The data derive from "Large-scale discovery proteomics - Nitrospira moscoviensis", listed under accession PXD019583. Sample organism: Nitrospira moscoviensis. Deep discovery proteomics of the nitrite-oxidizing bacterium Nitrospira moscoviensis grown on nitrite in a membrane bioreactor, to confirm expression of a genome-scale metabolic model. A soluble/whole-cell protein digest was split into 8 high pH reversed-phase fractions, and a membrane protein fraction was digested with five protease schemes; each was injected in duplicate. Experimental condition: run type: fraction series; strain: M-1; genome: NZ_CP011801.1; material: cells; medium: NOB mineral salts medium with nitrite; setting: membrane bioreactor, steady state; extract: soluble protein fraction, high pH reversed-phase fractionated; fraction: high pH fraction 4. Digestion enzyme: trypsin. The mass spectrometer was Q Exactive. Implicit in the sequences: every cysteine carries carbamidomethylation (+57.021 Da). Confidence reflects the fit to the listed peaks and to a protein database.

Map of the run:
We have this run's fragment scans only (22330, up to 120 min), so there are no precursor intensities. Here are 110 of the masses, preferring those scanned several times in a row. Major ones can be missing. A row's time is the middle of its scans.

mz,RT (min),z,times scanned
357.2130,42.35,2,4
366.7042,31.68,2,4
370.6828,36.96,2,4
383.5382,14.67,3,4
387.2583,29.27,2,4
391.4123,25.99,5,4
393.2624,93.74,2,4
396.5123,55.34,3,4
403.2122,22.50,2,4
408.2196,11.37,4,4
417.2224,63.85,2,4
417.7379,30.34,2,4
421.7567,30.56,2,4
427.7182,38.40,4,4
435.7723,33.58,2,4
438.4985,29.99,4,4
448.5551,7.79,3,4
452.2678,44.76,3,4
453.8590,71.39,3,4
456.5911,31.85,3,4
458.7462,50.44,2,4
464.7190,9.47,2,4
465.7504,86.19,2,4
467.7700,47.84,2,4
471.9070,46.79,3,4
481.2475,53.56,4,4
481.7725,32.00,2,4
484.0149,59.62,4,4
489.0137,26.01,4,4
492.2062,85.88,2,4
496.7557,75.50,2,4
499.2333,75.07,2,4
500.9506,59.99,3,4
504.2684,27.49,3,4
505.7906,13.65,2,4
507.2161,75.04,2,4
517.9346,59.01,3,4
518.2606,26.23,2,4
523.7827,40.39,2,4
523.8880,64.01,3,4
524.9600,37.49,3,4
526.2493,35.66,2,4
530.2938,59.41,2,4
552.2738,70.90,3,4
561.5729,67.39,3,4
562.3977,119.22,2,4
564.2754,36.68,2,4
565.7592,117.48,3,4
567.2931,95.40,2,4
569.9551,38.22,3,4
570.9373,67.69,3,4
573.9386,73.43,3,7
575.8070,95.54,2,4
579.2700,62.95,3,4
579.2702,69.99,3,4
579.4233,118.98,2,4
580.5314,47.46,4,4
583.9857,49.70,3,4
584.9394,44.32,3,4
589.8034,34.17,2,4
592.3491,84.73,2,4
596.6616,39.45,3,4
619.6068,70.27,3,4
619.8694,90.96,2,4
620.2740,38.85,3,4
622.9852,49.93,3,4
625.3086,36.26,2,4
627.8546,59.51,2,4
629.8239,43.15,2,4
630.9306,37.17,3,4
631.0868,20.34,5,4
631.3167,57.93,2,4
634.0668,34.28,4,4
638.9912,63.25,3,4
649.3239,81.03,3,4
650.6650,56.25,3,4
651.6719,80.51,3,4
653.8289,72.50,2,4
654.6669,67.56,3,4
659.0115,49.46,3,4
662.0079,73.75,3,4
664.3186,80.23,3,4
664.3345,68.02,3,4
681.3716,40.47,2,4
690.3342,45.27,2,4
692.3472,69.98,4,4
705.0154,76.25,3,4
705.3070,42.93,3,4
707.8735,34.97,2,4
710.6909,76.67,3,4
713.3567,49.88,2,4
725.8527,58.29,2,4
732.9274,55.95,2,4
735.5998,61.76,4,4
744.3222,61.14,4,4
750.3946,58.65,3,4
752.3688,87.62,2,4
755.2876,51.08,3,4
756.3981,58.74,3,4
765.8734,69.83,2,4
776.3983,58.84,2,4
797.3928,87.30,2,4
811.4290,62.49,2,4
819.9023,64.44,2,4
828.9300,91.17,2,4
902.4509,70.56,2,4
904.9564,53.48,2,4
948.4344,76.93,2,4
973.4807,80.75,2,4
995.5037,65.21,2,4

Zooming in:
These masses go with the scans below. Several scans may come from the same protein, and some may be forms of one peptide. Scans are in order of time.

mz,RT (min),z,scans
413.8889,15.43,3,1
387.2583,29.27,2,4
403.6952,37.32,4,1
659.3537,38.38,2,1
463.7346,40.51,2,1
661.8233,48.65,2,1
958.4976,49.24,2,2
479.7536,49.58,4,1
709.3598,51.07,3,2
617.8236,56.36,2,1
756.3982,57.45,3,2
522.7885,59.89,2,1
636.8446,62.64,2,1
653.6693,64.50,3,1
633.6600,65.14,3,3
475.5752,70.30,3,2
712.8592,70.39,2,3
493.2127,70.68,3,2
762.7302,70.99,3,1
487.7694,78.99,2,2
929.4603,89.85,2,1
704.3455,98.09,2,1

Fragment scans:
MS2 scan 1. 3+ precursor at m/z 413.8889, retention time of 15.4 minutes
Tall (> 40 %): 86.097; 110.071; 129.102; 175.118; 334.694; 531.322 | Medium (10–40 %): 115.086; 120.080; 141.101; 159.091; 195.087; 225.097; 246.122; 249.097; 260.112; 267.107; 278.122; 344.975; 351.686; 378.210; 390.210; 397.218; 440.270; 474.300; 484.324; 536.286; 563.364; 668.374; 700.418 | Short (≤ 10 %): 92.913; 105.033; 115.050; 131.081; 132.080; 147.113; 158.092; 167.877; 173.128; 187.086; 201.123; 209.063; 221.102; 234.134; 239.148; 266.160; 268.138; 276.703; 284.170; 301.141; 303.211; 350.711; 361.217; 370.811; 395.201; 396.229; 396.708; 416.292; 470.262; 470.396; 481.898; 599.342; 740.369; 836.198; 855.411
What each peak is: y1 +R at 175.118, y2 +K at 303.211, y3 +L at 416.292, y4 +F at 563.364, y5 +H at 700.418, y5^2 at 350.711, y8^2 +DQQ at 536.286, y9^3 +P at 390.210, y1-NH3 at 158.092, y7-NH3^2 at 470.262, a2 at 141.101, immonium L/I at 86.097, immonium H at 110.071, immonium F at 120.080
Assignment: APDQQHFLKR (firm)
From: Radical SAM protein (NITMOv2_0728, A0A0K2G8I2)

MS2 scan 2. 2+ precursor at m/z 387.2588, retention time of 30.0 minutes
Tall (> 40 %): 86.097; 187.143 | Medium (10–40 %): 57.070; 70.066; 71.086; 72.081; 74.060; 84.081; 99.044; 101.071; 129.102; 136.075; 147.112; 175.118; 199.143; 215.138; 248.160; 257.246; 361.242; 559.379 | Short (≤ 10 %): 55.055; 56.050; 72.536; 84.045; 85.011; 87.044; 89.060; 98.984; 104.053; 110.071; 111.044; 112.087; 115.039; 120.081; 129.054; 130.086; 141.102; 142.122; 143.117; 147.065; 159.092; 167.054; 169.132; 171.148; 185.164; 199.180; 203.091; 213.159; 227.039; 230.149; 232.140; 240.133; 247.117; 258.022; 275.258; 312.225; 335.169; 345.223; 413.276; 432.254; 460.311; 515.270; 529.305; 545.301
What each peak is: y1 +K at 147.112, y2 +T at 248.160, y3 +L at 361.242, y4 +V at 460.311, y5 +V at 559.379, b2 +TL at 215.138, b4 +VV at 413.276, y1-H2O at 129.102, y1-NH3 at 130.086, y2-H2O at 230.149, a1 at 74.060, a2 at 187.143, int. VV-CO at 171.148, int. LV-CO at 185.164, int. VV at 199.143, int. LV at 213.159, int. LVV at 312.225, immonium V at 72.081, immonium K-NH3 at 84.081, immonium L/I at 86.097
Assignment: TLVVLTK (firm)
From: DUF3209 domain-containing protein (NITMOv2_1591, A0A0K2GAP3)

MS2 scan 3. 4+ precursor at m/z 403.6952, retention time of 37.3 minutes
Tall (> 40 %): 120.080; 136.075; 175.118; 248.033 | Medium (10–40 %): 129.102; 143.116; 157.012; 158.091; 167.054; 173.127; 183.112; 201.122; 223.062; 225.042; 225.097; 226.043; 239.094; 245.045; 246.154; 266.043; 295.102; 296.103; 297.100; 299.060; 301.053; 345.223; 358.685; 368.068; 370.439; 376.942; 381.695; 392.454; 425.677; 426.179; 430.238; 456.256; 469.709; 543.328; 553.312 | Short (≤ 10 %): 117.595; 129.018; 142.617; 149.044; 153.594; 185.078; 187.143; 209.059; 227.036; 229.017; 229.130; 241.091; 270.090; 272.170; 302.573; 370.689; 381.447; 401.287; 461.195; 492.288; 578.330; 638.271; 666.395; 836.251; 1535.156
What each peak is: y1 +R at 175.118, y2 +A at 246.154, y3 +V at 345.223, y4 +F at 492.288, b2 +SH at 225.097, b5 +EFH at 638.271, b7^2 +PD at 425.677, b8^2 +A at 461.195, y1-NH3 at 158.091, y2-NH3 at 229.130, immonium F at 120.080, b7^2 isotope at 426.179
Assignment: SHEFHPDAQAFVAR (firm)
From: DUF3619 family protein (NITMOv2_4566, A0A0K2GJB1)

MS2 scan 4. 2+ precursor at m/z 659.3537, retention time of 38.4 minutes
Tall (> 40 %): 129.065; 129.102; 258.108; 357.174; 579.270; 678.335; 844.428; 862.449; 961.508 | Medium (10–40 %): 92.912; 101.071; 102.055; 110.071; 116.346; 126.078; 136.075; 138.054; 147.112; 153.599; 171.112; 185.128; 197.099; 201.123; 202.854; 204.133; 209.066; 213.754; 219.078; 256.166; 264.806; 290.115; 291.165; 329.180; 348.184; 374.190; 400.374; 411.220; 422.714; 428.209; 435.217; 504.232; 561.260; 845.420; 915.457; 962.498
What each peak is: y1 +K at 147.112, y2 +G at 204.133, y3 +S at 291.165, y4 +G at 348.184, y5 +S at 435.217, y7 +GS at 579.270, y8 +V at 678.335, y10 +AL at 862.449, b2 +AG at 129.065, b3 +E at 258.108, b4 +V at 357.174, y1-H2O at 129.102, y6-H2O at 504.232, y7-H2O at 561.260, a2 at 101.071, a4 at 329.180, int. VA at 171.112, int. AL at 185.128, immonium E at 102.055
Assignment: AGEVVALVGSSGSGK (firm)
From: Lipid A export ATP-binding/permease protein MsbA (msbA, A0A0K2GGG4)

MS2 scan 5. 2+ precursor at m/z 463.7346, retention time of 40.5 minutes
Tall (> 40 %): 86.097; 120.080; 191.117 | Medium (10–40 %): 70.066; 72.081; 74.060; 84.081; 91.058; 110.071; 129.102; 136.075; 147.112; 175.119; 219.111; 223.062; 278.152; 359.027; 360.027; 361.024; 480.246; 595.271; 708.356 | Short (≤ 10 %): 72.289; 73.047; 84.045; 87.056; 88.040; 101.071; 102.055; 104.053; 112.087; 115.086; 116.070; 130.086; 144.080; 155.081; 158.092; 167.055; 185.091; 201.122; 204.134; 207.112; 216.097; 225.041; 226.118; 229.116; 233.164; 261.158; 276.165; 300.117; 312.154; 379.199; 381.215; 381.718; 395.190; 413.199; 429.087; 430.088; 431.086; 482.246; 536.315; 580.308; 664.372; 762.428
What each peak is: y1 +K at 147.112, y2 +M at 278.152, y3 +T at 379.199, y4 +T at 480.246, y5 +D at 595.271, y6 +L at 708.356, b2 +AF at 219.111, y1-H2O at 129.102, y1-NH3 at 130.086, a2 at 191.117, int. LD-CO at 201.122, int. LD at 229.116, int. FL-CO at 233.164, int. FL at 261.158, immonium T at 74.060, immonium K-NH3 at 84.081, immonium L/I at 86.097, immonium D at 88.040, immonium M at 104.053, immonium F at 120.080
Assignment: AFLDTTMK (firm)
From: Lipid A export ATP-binding/permease protein MsbA (msbA, A0A0K2GGG4)

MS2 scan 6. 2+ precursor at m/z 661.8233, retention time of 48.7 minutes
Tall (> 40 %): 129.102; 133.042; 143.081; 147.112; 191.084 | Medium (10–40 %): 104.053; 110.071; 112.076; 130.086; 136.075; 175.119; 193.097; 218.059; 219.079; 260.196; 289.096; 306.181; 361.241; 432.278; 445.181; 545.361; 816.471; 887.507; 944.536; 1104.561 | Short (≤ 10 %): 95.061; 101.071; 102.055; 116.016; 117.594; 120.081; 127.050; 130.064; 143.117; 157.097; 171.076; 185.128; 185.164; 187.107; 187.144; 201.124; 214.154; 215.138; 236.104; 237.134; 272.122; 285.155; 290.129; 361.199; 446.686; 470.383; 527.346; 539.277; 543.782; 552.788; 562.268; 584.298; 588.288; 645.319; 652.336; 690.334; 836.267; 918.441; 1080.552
What each peak is: y1 +K at 147.112, y2 +L at 260.196, y3 +T at 361.241, y4 +A at 432.278, y5 +L at 545.361, y7 +K(fo)D at 816.471, y8 +A at 887.507, y9 +G at 944.536, y10 +C at 1104.561, y10^2 at 552.788, b2 +SM at 219.079, y1-H2O at 129.102, y1-NH3 at 130.086, y5-H2O at 527.346, y10-H2O^2 at 543.782, a2 at 191.084, int. GAK(fo) at 285.155, int. CGA at 289.096, int. CGAK(fo) at 445.181, immonium M at 104.053, immonium C(cam) at 133.042
Assignment: SMCGAK(fo)DLATLK (good)
From: DUF3209 domain-containing protein (NITMOv2_1591, A0A0K2GAP3)

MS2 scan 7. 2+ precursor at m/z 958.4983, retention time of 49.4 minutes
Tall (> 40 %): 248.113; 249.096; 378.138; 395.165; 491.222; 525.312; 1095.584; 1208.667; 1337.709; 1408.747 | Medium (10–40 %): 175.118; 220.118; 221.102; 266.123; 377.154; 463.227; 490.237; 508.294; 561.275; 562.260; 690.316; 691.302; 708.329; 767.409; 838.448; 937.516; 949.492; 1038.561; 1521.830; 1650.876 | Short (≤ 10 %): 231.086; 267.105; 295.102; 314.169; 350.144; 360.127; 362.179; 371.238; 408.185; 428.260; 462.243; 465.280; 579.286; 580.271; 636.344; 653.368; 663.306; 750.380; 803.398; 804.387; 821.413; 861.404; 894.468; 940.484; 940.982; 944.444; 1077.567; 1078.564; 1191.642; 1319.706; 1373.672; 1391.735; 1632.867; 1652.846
What each peak is: y1 +R at 175.118, y3 +PV at 371.238, y4 +G at 428.260, y5 +P at 525.312, y6 +Q at 653.368, y7 +N at 767.409, y8 +A at 838.448, y9 +V at 937.516, y10 +T at 1038.561, y11 +G at 1095.584, y12 +L at 1208.667, y13 +E at 1337.709, y14 +A at 1408.747, y15 +L at 1521.830, y16 +E at 1650.876, y17^2 +H at 894.468, b2 +QH at 266.123, b3 +E at 395.165, b5 +LA at 579.286, b6 +E at 708.329, b7 +L at 821.413, y6-NH3 at 636.344, y7-NH3 at 750.380, y11-H2O at 1077.567, y12-NH3 at 1191.642, y13-H2O at 1319.706, y16-H2O at 1632.867, b2-H2O at 248.113, b2-NH3 at 249.096, b3-H2O at 377.154, b3-NH3 at 378.138, b4-NH3 at 491.222, b5-H2O at 561.275, b5-NH3 at 562.260, b6-H2O at 690.316, b6-NH3 at 691.302, b7-H2O at 803.398, b7-NH3 at 804.387, b8-NH3 at 861.404, b13-H2O at 1373.672, p-H2O^2 at 949.492, int. HE at 267.105, int. ELA at 314.169
Assignment: QHELAELGTVANQPGPVR (firm)
From: DUF3209 domain-containing protein (NITMOv2_1591, A0A0K2GAP3)

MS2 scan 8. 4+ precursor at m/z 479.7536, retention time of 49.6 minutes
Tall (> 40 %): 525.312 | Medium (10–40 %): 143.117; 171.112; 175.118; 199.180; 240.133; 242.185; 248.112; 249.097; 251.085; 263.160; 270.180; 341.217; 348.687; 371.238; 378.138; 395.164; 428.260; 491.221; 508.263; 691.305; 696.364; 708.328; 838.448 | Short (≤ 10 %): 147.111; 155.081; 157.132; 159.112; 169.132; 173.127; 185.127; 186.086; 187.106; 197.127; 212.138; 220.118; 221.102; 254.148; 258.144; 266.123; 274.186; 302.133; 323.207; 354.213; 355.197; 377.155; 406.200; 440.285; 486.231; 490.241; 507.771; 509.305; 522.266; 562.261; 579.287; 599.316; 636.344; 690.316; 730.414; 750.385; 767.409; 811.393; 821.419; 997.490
The same neutral mass as scan 7, in a different charge state and at about the same time. Shared peaks include that scan's b6, b7, y1, y3, y4, y5, y7 and y8.
What each peak is: y1 +R at 175.118, y2 +V at 274.186, y3 +P at 371.238, y4 +G at 428.260, y5 +P at 525.312, y5^2 at 263.160, y7 +NQ at 767.409, y8 +A at 838.448, b2 +QH at 266.123, b3 +E at 395.164, b5 +LA at 579.287, b6 +E at 708.328, b7 +L at 821.419, b9^2 +GT at 490.241, y3-NH3 at 354.213, y6-NH3 at 636.344, y7-NH3 at 750.385, y14-NH3^2 at 696.364, b2-H2O at 248.112, b2-NH3 at 249.097, b3-H2O at 377.155, b3-NH3 at 378.138, b4-NH3 at 491.221, b5-NH3 at 562.261, b6-H2O at 690.316, b6-NH3 at 691.305, int. LG-CO at 143.117, int. PG at 155.081, int. LA-CO at 157.132, int. PV-CO at 169.132, int. LG at 171.112, int. LA at 185.127, int. AN at 186.086, int. PV at 197.127, int. GTV-H2O at 240.133, int. GPV at 254.148, int. GTV at 258.144
Assignment: QHELAELGTVANQPGPVR (firm)
From: DUF3209 domain-containing protein (NITMOv2_1591, A0A0K2GAP3)

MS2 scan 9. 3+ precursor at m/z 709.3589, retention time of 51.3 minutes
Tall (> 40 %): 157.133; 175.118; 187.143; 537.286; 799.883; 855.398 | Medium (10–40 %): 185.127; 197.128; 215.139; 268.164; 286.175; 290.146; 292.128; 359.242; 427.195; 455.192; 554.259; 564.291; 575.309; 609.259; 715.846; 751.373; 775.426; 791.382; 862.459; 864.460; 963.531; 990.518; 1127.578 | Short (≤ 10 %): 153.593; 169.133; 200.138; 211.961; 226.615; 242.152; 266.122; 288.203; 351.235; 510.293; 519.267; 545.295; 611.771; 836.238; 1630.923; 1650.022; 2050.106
What each peak is: y1 +R at 175.118, y2 +I at 288.203, y3 +A at 359.242, y5 +SE at 575.309, y7 +SL at 775.426, y8 +S at 862.459, y9 +Q at 990.518, y10 +H at 1127.578, y10^2 at 564.291, y13^2 +SSE at 715.846, y14^2 +A at 751.373, y15^2 +P at 799.883, b2 +AL at 185.127, b3 +T at 286.175, y15-NH3^2 at 791.382, y16-H2O^2 at 855.398, b3-H2O at 268.164, b5-H2O at 510.293, a2 at 157.133, int. LT-CO at 187.143, int. LT-H2O at 197.128, int. LT at 215.139, int. HQ at 266.122, int. PASSEH at 609.259
Assignment: ALTIEPASSEHQSSLSEAIR (firm)
From: Putative General secretion pathway protein D (NITMOv2_3369, A0A0K2GFN2)

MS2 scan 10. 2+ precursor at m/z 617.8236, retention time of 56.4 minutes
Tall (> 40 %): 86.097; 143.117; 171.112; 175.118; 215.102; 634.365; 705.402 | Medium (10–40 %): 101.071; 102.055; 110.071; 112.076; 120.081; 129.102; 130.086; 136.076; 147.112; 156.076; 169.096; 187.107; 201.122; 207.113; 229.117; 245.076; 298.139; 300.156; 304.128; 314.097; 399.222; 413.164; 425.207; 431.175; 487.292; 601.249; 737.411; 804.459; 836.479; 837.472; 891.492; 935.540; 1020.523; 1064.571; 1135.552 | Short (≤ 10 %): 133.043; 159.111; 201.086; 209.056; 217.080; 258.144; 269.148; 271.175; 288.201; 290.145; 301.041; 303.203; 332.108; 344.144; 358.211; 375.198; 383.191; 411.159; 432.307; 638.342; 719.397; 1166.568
What each peak is: y1 +R at 175.118, y2 +L at 288.201, y4 +AQ at 487.292, y5 +F at 634.365, y6 +A at 705.402, y7 +V at 804.459, y8 +S at 891.492, y9 +E at 1020.523, y10 +D at 1135.552, b2 +VD at 215.102, b3 +E at 344.144, b4 +S at 431.175, y2-NH3 at 271.175, b4-H2O at 413.164, a2 at 187.107, int. VA-CO at 143.117, int. VA at 171.112, int. ES at 217.080, int. DE at 245.076, int. SVA at 258.144, int. DES-H2O at 314.097, int. DES at 332.108, immonium L/I at 86.097, immonium Q at 101.071, immonium E at 102.055, immonium F at 120.081
Assignment: VDESVAFAQLR (firm)
From: Outer membrane lipoprotein, Slp family (NITMOv2_2658, A0A0K2GDN9)

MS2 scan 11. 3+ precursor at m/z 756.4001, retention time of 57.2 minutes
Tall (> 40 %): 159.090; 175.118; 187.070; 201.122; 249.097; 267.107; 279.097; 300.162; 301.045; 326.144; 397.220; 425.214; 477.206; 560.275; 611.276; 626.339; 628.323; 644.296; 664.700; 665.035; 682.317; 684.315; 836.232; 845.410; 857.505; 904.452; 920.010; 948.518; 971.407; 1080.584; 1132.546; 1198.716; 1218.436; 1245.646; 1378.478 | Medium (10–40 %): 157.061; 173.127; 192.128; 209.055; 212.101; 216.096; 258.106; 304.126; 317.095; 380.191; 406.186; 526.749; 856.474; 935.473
What each peak is: none made
Assignment: unassigned

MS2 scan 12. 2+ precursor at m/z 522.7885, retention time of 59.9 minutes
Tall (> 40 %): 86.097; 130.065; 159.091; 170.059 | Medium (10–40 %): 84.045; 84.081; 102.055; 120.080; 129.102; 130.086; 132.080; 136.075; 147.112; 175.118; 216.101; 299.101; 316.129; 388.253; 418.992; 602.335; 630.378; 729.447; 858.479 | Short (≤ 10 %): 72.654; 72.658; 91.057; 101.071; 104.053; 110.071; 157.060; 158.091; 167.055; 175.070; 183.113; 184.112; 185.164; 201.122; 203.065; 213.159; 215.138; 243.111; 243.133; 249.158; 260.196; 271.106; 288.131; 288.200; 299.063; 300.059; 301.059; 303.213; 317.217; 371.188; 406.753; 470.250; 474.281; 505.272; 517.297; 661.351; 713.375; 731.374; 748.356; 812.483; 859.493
What each peak is: y1 +K at 147.112, y2 +L at 260.196, y3 +G at 317.217, y4 +A at 388.253, y5 +E at 517.297, y6 +L at 630.378, y7 +V at 729.447, b2 +WE at 316.129, y1-H2O at 129.102, y1-NH3 at 130.086, a2 at 288.131, int. LEAG at 371.188, immonium E-H2O at 84.045, immonium K-NH3 at 84.081, immonium L/I at 86.097, immonium E at 102.055, immonium W at 159.091
Assignment: WEVLEAGLK (firm)
From: Methionine synthase (metH, A0A0K2GCU2)

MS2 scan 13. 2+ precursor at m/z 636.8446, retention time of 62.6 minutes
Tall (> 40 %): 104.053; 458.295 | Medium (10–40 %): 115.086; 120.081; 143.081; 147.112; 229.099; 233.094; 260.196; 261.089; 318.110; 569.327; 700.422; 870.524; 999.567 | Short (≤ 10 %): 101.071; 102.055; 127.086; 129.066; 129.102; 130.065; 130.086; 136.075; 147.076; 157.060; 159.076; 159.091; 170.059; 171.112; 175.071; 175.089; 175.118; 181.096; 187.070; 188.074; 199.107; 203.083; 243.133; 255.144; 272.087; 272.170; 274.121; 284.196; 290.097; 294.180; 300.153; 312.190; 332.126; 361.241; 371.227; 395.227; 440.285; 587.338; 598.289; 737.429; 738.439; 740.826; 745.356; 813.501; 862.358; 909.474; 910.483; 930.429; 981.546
What each peak is: y1 +K at 147.112, y2 +L at 260.196, y3 +T at 361.241, y4 +P at 458.295, y5 +E at 587.338, y6 +L at 700.422, y7 +L at 813.501, y8 +G at 870.524, y9 +E at 999.567, b2 +AA at 143.081, b3 +M at 274.121, y1-H2O at 129.102, y1-NH3 at 130.086, y4-H2O at 440.285, y5-H2O at 569.327, a2 at 115.086, int. EG-CO at 159.076, int. GL at 171.112, int. AM-CO at 175.089, int. PT-H2O at 181.096, int. EG at 187.070, int. PT at 199.107, int. AM at 203.083, int. ME-CO at 233.094, int. LE at 243.133, int. ME at 261.089, int. GLL at 284.196, int. PTL-H2O at 294.180, int. EGL at 300.153, int. PTL at 312.190, int. MEG at 318.110, int. AME at 332.126, immonium E at 102.055, immonium M at 104.053
Assignment: AAMEGLLEPTLK (firm)
From: Translation initiation factor IF-2 (infB, A0A0K2GJQ7)

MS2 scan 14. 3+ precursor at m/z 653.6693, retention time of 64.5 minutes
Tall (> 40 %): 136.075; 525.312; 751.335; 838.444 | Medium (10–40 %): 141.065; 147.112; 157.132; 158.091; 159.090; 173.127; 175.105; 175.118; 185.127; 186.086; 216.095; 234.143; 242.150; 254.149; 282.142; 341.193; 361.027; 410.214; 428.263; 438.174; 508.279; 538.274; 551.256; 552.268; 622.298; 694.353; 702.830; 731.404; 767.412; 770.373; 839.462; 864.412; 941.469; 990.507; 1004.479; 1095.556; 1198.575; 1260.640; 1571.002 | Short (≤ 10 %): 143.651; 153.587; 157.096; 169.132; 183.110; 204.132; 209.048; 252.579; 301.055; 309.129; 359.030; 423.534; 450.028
Compared with scan 8, the neutral mass is about 43.00 Da heavier. Shared peaks include that scan's y1, y4, y5, y7 and y8. Moved by the same mass: that scan's b2 to 309.129, b3 to 438.174, b5 to 622.298, b6 to 751.335, b7 to 864.412.
What each peak is: y1 +R at 175.118, y4 +GPV at 428.263, y5 +P at 525.312, y7 +NQ at 767.412, y8 +A at 838.444, b2 +(carb)-QH at 309.129, b3 +E at 438.174, b4 +L at 551.256, b5 +A at 622.298, b6 +E at 751.335, b7 +L at 864.412, y1-NH3 at 158.091, y5-NH3 at 508.279, b9-H2O at 1004.479, b10-H2O^2 at 552.268, int. LA-CO at 157.132, int. LA at 185.127, int. AN at 186.086, int. GPV at 254.149
Assignment: (carb)-QHELAELGTVANQPGPVR (good)
From: DUF3209 domain-containing protein (NITMOv2_1591, A0A0K2GAP3)

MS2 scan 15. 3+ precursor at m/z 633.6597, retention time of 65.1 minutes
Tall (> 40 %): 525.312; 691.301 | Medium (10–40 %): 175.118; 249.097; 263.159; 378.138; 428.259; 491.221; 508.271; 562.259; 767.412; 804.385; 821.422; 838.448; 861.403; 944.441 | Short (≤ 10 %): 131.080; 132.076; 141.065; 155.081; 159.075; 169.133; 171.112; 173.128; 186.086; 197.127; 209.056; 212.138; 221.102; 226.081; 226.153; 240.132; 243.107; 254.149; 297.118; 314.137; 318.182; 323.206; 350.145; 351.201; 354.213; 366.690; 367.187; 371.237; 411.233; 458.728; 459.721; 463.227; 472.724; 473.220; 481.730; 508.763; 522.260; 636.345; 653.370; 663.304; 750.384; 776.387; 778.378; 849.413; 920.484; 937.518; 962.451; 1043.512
Relative to scan 7, the neutral mass is about 17.02 Da lighter. Shared peaks include that scan's y1, y3, y4, y5, y6, y7, y8 and y9. Moved by the same mass: that scan's b2 to 249.097, b3 to 378.138, b5 to 562.259, b6 to 691.301, b7 to 804.385.
What each peak is: y1 +R at 175.118, y3 +PV at 371.237, y4 +G at 428.259, y5 +P at 525.312, y5^2 at 263.159, y6 +Q at 653.370, y7 +N at 767.412, y8 +A at 838.448, y9 +V at 937.518, b2 +(pyro)-QH at 249.097, b3 +E at 378.138, b4 +L at 491.221, b5 +A at 562.259, b6 +E at 691.301, b7 +L at 804.385, b8 +G at 861.403, b9 +T at 962.451, b9^2 at 481.730, y3-NH3 at 354.213, y4-NH3 at 411.233, y6-NH3 at 636.345, y7-NH3 at 750.384, y8-NH3 at 821.422, y9-NH3 at 920.484, b9-H2O at 944.441, b9-H2O^2 at 472.724, b10-H2O at 1043.512, b10-H2O^2 at 522.260, a2 at 221.102, a3 at 350.145, a4 at 463.227, a6 at 663.304, a7 at 776.387, int. GT-CO at 131.080, int. GT-H2O at 141.065, int. PG at 155.081, int. GT at 159.075, int. PV-CO at 169.133, int. LG at 171.112, int. AN at 186.086, int. PV at 197.127, int. NQ at 243.107, int. GPV at 254.149, int. PGPV at 351.201
Assignment: (pyro)-QHELAELGTVANQPGPVR (firm)
From: DUF3209 domain-containing protein (NITMOv2_1591, A0A0K2GAP3)

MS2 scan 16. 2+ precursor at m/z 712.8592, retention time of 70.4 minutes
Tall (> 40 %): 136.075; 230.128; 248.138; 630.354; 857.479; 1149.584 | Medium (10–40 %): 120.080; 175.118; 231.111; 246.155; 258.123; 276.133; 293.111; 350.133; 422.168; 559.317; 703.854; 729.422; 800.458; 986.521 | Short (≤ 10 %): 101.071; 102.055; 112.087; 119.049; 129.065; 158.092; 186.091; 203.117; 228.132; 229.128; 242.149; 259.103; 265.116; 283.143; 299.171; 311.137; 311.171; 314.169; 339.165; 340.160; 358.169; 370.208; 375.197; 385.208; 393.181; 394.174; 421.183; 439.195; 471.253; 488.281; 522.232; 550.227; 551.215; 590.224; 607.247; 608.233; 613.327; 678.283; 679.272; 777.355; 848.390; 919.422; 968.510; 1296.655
What each peak is: y1 +R at 175.118, y2 +A at 246.155, y3 +E at 375.197, y4 +L at 488.281, y5 +A at 559.317, y6 +A at 630.354, y7 +V at 729.422, y8 +A at 800.458, y9 +G at 857.479, y10 +E at 986.521, y11 +Y at 1149.584, y12 +F at 1296.655, b2 +QF at 276.133, b3 +Y at 439.195, y1-NH3 at 158.092, y2-NH3 at 229.128, y3-NH3 at 358.169, y4-NH3 at 471.253, y6-NH3 at 613.327, y10-H2O at 968.510, b2-H2O at 258.123, b2-NH3 at 259.103, b3-H2O at 421.183, b3-NH3 at 422.168, b4-H2O at 550.227, b4-NH3 at 551.215, b5-H2O at 607.247, b5-NH3 at 608.233, b6-H2O at 678.283, b6-NH3 at 679.272, b7-H2O at 777.355, b8-H2O at 848.390, b9-H2O at 919.422, a1 at 101.071, a2 at 248.138, p-H2O^2 at 703.854, int. GA at 129.065, int. GAV at 228.132, int. AVA at 242.149, int. YE-CO at 265.116, int. FY-CO at 283.143, int. YE at 293.111, int. GAVA at 299.171, int. FY at 311.137, int. ALE at 314.169, int. YEG at 350.133, int. AALE at 385.208, immonium E at 102.055, immonium R-NH3 at 112.087, immonium F at 120.080, immonium Y at 136.075
Assignment: QFYEGAVAALEAR (firm)
From: DUF3209 domain-containing protein (NITMOv2_1591, A0A0K2GAP3)

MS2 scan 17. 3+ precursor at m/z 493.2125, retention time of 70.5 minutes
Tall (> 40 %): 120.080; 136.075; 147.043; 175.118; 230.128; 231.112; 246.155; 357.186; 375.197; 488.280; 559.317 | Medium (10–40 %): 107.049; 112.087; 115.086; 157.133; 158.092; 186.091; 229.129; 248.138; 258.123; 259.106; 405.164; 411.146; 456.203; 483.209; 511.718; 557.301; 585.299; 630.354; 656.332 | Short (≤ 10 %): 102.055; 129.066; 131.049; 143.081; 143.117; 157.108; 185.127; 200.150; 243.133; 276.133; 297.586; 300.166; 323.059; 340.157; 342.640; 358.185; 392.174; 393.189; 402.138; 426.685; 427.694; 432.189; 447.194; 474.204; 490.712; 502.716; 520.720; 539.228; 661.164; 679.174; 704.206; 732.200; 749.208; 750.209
Compared with scan 16, this peptide measures about 52.91 Da heavier. The peaks in common include scan 16's b2, y1, y2, y3, y4, y5 and y6.
What each peak is: y1 +R at 175.118, y2 +A at 246.155, y3 +E at 375.197, y4 +L at 488.280, y5 +A at 559.317, y6 +A at 630.354, b2 +QF at 276.133, b6 at 749.208, y1-H2O at 157.108, y1-NH3 at 158.092, y2-NH3 at 229.129, y3-H2O at 357.186, b2-H2O at 258.123, b2-NH3 at 259.106, a2 at 248.138, int. AA-CO at 115.086, int. GA at 129.066, int. AA at 143.081, int. AL-CO at 157.133, int. AL at 185.127, int. LE at 243.133, immonium E at 102.055, immonium R-NH3 at 112.087, immonium F at 120.080, immonium Y at 136.075
Assignment: QFYEGAVAALEAR + an iron(III) ion in place of three protons (+52.911 Da) (site open) (good)
From: DUF3209 domain-containing protein (NITMOv2_1591, A0A0K2GAP3)

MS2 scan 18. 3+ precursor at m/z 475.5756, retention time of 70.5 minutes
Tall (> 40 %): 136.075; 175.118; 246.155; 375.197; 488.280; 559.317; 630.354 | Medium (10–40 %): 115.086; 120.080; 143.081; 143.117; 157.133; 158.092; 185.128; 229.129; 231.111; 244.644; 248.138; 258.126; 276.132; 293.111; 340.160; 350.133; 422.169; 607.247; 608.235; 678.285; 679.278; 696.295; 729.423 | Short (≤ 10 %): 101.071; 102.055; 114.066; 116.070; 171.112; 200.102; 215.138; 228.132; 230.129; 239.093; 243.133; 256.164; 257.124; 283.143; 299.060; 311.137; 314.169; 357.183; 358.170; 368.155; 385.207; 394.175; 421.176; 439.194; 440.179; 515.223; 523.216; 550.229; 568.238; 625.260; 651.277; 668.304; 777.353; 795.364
The same neutral mass as scan 16, at another charge and at about the same time. The peaks in common include that scan's b3, y1, y2, y3, y4, y5, y6 and y7.
What each peak is: y1 +R at 175.118, y2 +A at 246.155, y3 +E at 375.197, y4 +L at 488.280, y4^2 at 244.644, y5 +A at 559.317, y6 +A at 630.354, y7 +V at 729.423, b2 +QF at 276.132, b3 +Y at 439.194, b4 +E at 568.238, b5 +G at 625.260, b6 +A at 696.295, b7 +V at 795.364, y1-NH3 at 158.092, y2-NH3 at 229.129, y3-H2O at 357.183, y3-NH3 at 358.170, b2-H2O at 258.126, b3-NH3 at 422.169, b4-H2O at 550.229, b5-H2O at 607.247, b5-NH3 at 608.235, b6-H2O at 678.285, b7-H2O at 777.353, a1 at 101.071, a2 at 248.138, a6 at 668.304, int. AA-CO at 115.086, int. AA at 143.081, int. AV-CO at 143.117, int. AL-CO at 157.133, int. AV at 171.112, int. AL at 185.128, int. LE-CO at 215.138, int. GAV at 228.132, int. LE at 243.133, int. AAL at 256.164, int. FY-CO at 283.143, int. YE at 293.111, int. FY at 311.137, int. ALE at 314.169, int. YEG at 350.133, int. AALE at 385.207, int. FYE at 440.179, immonium E at 102.055, immonium F at 120.080, immonium Y at 136.075
Assignment: QFYEGAVAALEAR (firm)
From: DUF3209 domain-containing protein (NITMOv2_1591, A0A0K2GAP3)

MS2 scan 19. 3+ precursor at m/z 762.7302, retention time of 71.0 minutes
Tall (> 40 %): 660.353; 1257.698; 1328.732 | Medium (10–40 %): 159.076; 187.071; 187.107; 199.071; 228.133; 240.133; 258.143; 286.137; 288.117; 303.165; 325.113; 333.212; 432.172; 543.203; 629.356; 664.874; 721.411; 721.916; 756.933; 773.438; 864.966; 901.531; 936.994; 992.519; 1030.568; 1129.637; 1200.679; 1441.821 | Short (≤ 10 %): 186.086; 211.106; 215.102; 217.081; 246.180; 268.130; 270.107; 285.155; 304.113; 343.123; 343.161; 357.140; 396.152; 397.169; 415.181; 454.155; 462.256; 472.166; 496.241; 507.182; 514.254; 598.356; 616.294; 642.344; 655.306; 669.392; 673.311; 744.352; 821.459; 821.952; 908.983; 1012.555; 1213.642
What each peak is: y2 +VK at 246.180, y3 +S at 333.212, y4 +E at 462.256, y6 +PT at 660.353, y7 +L at 773.438, y8 +K at 901.531, y9 +E at 1030.568, y10 +V at 1129.637, y11 +A at 1200.679, y12 +G at 1257.698, y12^2 at 629.356, y13 +A at 1328.732, y13^2 at 664.874, y14 +L at 1441.821, y14^2 at 721.411, y15^2 +A at 756.933, y16^2 +E at 821.459, y17^2 +S at 864.966, y19^2 +GS at 936.994, b2 +AD at 187.071, b3 +V at 286.137, y6-H2O at 642.344, y9-H2O at 1012.555, y20-NH3^2 at 992.519, b3-H2O at 268.130, b4-NH3 at 397.169, a2 at 159.076, a3 at 258.143, int. QG at 186.086, int. SV at 187.107, int. SE-H2O at 199.071, int. DV at 215.102, int. SE at 217.081, int. VQ at 228.133, int. SEA-H2O at 270.107, int. VQG at 285.155, int. SEA at 288.117, int. SSE at 304.113, int. DVQ at 343.161, int. PTES at 415.181, y14^2 isotope at 721.916
Assignment: ADVQGSSEALAGAVEKLPTESVK (firm)
From: Translation initiation factor IF-2 (infB, A0A0K2GJQ7)

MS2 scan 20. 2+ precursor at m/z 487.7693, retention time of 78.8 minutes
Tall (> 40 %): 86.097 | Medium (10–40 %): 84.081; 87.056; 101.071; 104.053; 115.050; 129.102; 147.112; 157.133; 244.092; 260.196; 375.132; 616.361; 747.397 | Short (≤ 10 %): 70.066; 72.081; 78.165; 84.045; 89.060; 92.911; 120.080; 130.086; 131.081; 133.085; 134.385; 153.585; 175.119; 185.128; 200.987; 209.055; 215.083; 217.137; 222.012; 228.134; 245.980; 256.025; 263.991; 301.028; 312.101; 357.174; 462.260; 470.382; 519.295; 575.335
What each peak is: y1 +K at 147.112, y5 at 519.295, y7 +EV at 747.397, b3 +GLG at 228.134, b4 +E at 357.174, y1-H2O at 129.102, y1-NH3 at 130.086, immonium V at 72.081, immonium E-H2O at 84.045, immonium K-NH3 at 84.081, immonium L/I at 86.097, immonium M at 104.053
Assignment: GLGEVMLGAK (tentative)
From: Putative Glycosyl transferase family 2 (NITMOv2_1792, A0A0K2GC78), if the peptide is right

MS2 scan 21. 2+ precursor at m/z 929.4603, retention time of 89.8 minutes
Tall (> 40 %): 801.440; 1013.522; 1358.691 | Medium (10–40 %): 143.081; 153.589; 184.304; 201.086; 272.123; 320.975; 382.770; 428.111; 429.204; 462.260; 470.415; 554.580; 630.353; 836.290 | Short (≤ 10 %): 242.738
What each peak is: y4 at 462.260, y7 +PLE at 801.440, y9 +PD at 1013.522, y12 +PTF at 1358.691, b2 +AA at 143.081, b3 +E at 272.123, int. AE at 201.086
Assignment: AAELDPTFPDPLESISR (good)
From: Putative General secretion pathway protein D (NITMOv2_3369, A0A0K2GFN2)

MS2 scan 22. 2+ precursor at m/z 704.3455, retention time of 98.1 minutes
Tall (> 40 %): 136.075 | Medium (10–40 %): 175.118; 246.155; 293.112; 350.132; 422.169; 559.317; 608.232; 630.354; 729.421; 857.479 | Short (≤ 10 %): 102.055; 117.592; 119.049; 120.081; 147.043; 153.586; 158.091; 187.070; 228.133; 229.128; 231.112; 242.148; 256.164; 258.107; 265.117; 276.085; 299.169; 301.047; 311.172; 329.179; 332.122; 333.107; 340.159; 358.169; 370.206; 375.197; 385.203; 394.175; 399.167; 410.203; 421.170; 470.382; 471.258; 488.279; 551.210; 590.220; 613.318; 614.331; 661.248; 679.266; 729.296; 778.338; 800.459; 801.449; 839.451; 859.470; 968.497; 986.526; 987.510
Compared with scan 16, the neutral mass is about 17.03 Da lighter. Shared peaks include scan 16's y3, y4, y5, y6, y7, y8, y9 and y10. Shifted by that mass: that scan's b3 to 422.169.
What each peak is: y1 +R at 175.118, y2 +A at 246.155, y3 +E at 375.197, y4 +L at 488.279, y5 +A at 559.317, y6 +A at 630.354, y7 +V at 729.421, y8 +A at 800.459, y9 +G at 857.479, y10 +E at 986.526, b3 +(pyro)-QFY at 422.169, b4 +E at 551.210, b5 +G at 608.232, b6 +A at 679.266, b7 +V at 778.338, y1-NH3 at 158.091, y2-NH3 at 229.128, y3-NH3 at 358.169, y4-NH3 at 471.258, b5-H2O at 590.220, a2 at 231.112, a3 at 394.175, int. EG at 187.070, int. GAV at 228.133, int. AVA at 242.148, int. AAL at 256.164, int. EGA at 258.107, int. YE-CO at 265.117, int. YE at 293.112, int. GAVA at 299.169, int. YEG-H2O at 332.122, int. YEG at 350.132, int. AALE at 385.203, int. YEGA at 421.170, immonium E at 102.055, immonium F at 120.081, immonium Y at 136.075
Assignment: (pyro)-QFYEGAVAALEAR (firm)
From: DUF3209 domain-containing protein (NITMOv2_1591, A0A0K2GAP3)

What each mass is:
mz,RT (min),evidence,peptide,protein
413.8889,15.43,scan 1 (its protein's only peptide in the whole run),APDQQHFLKR,Radical SAM protein (A0A0K2G8I2) (rests on one peptide)
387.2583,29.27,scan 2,TLVVLTK,DUF3209 domain-containing protein (A0A0K2GAP3)
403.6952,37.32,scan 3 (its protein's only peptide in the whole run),SHEFHPDAQAFVAR,DUF3619 family protein (A0A0K2GJB1) (rests on one peptide)
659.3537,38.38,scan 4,AGEVVALVGSSGSGK,msbA
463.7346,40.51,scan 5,AFLDTTMK,msbA
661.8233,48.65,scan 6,SMCGAK(fo)DLATLK,DUF3209 domain-containing protein (A0A0K2GAP3)
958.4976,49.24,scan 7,QHELAELGTVANQPGPVR,DUF3209 domain-containing protein (A0A0K2GAP3)
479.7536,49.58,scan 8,QHELAELGTVANQPGPVR,DUF3209 domain-containing protein (A0A0K2GAP3)
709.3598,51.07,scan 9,ALTIEPASSEHQSSLSEAIR,Putative General secretion pathway protein D (A0A0K2GFN2)
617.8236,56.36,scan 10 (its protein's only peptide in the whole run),VDESVAFAQLR,"Outer membrane lipoprotein, Slp family (A0A0K2GDN9) (rests on one peptide)"
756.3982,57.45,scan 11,no label,-
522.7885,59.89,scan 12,WEVLEAGLK,metH
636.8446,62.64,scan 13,AAMEGLLEPTLK,infB
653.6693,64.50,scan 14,(carb)-QHELAELGTVANQPGPVR,DUF3209 domain-containing protein (A0A0K2GAP3)
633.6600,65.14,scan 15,(pyro)-QHELAELGTVANQPGPVR,DUF3209 domain-containing protein (A0A0K2GAP3)
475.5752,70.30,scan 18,QFYEGAVAALEAR,DUF3209 domain-containing protein (A0A0K2GAP3)
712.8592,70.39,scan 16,QFYEGAVAALEAR,DUF3209 domain-containing protein (A0A0K2GAP3)
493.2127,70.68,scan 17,"QFYEGAVAALEAR and an iron(III) ion in place of three protons (+52.911 Da), position not fixed by the fragments",DUF3209 domain-containing protein (A0A0K2GAP3)
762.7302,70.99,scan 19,ADVQGSSEALAGAVEKLPTESVK,infB
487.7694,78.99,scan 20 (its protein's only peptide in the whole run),GLGEVMLGAK (uncertain),"Putative Glycosyl transferase family 2 (A0A0K2GC78), if the peptide is right (rests on one peptide)"
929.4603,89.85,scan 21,AAELDPTFPDPLESISR,Putative General secretion pathway protein D (A0A0K2GFN2)
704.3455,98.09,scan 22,(pyro)-QFYEGAVAALEAR,DUF3209 domain-containing protein (A0A0K2GAP3)

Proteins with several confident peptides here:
- Scans 2, 6, 7, 8, 14, 15, 16, 17, 18 and 22: 4 peptides of DUF3209 domain-containing protein (NITMOv2_1591, A0A0K2GAP3). These scans cover residues 26-68 and 84-90 of its 124 residues.
- Scans 4 and 5: 2 peptides of Lipid A export ATP-binding/permease protein MsbA (msbA, A0A0K2GGG4). These scans cover residues 230-237 and 364-378 of its 581 residues.
- Scans 9 and 21: 2 peptides of Putative General secretion pathway protein D (NITMOv2_3369, A0A0K2GFN2). These scans cover residues 106-125 and 155-171 of its 770 residues.
- Scans 13 and 19: 2 peptides of Translation initiation factor IF-2 (infB, A0A0K2GJQ7). These scans cover residues 643-665 and 728-739 of its 838 residues.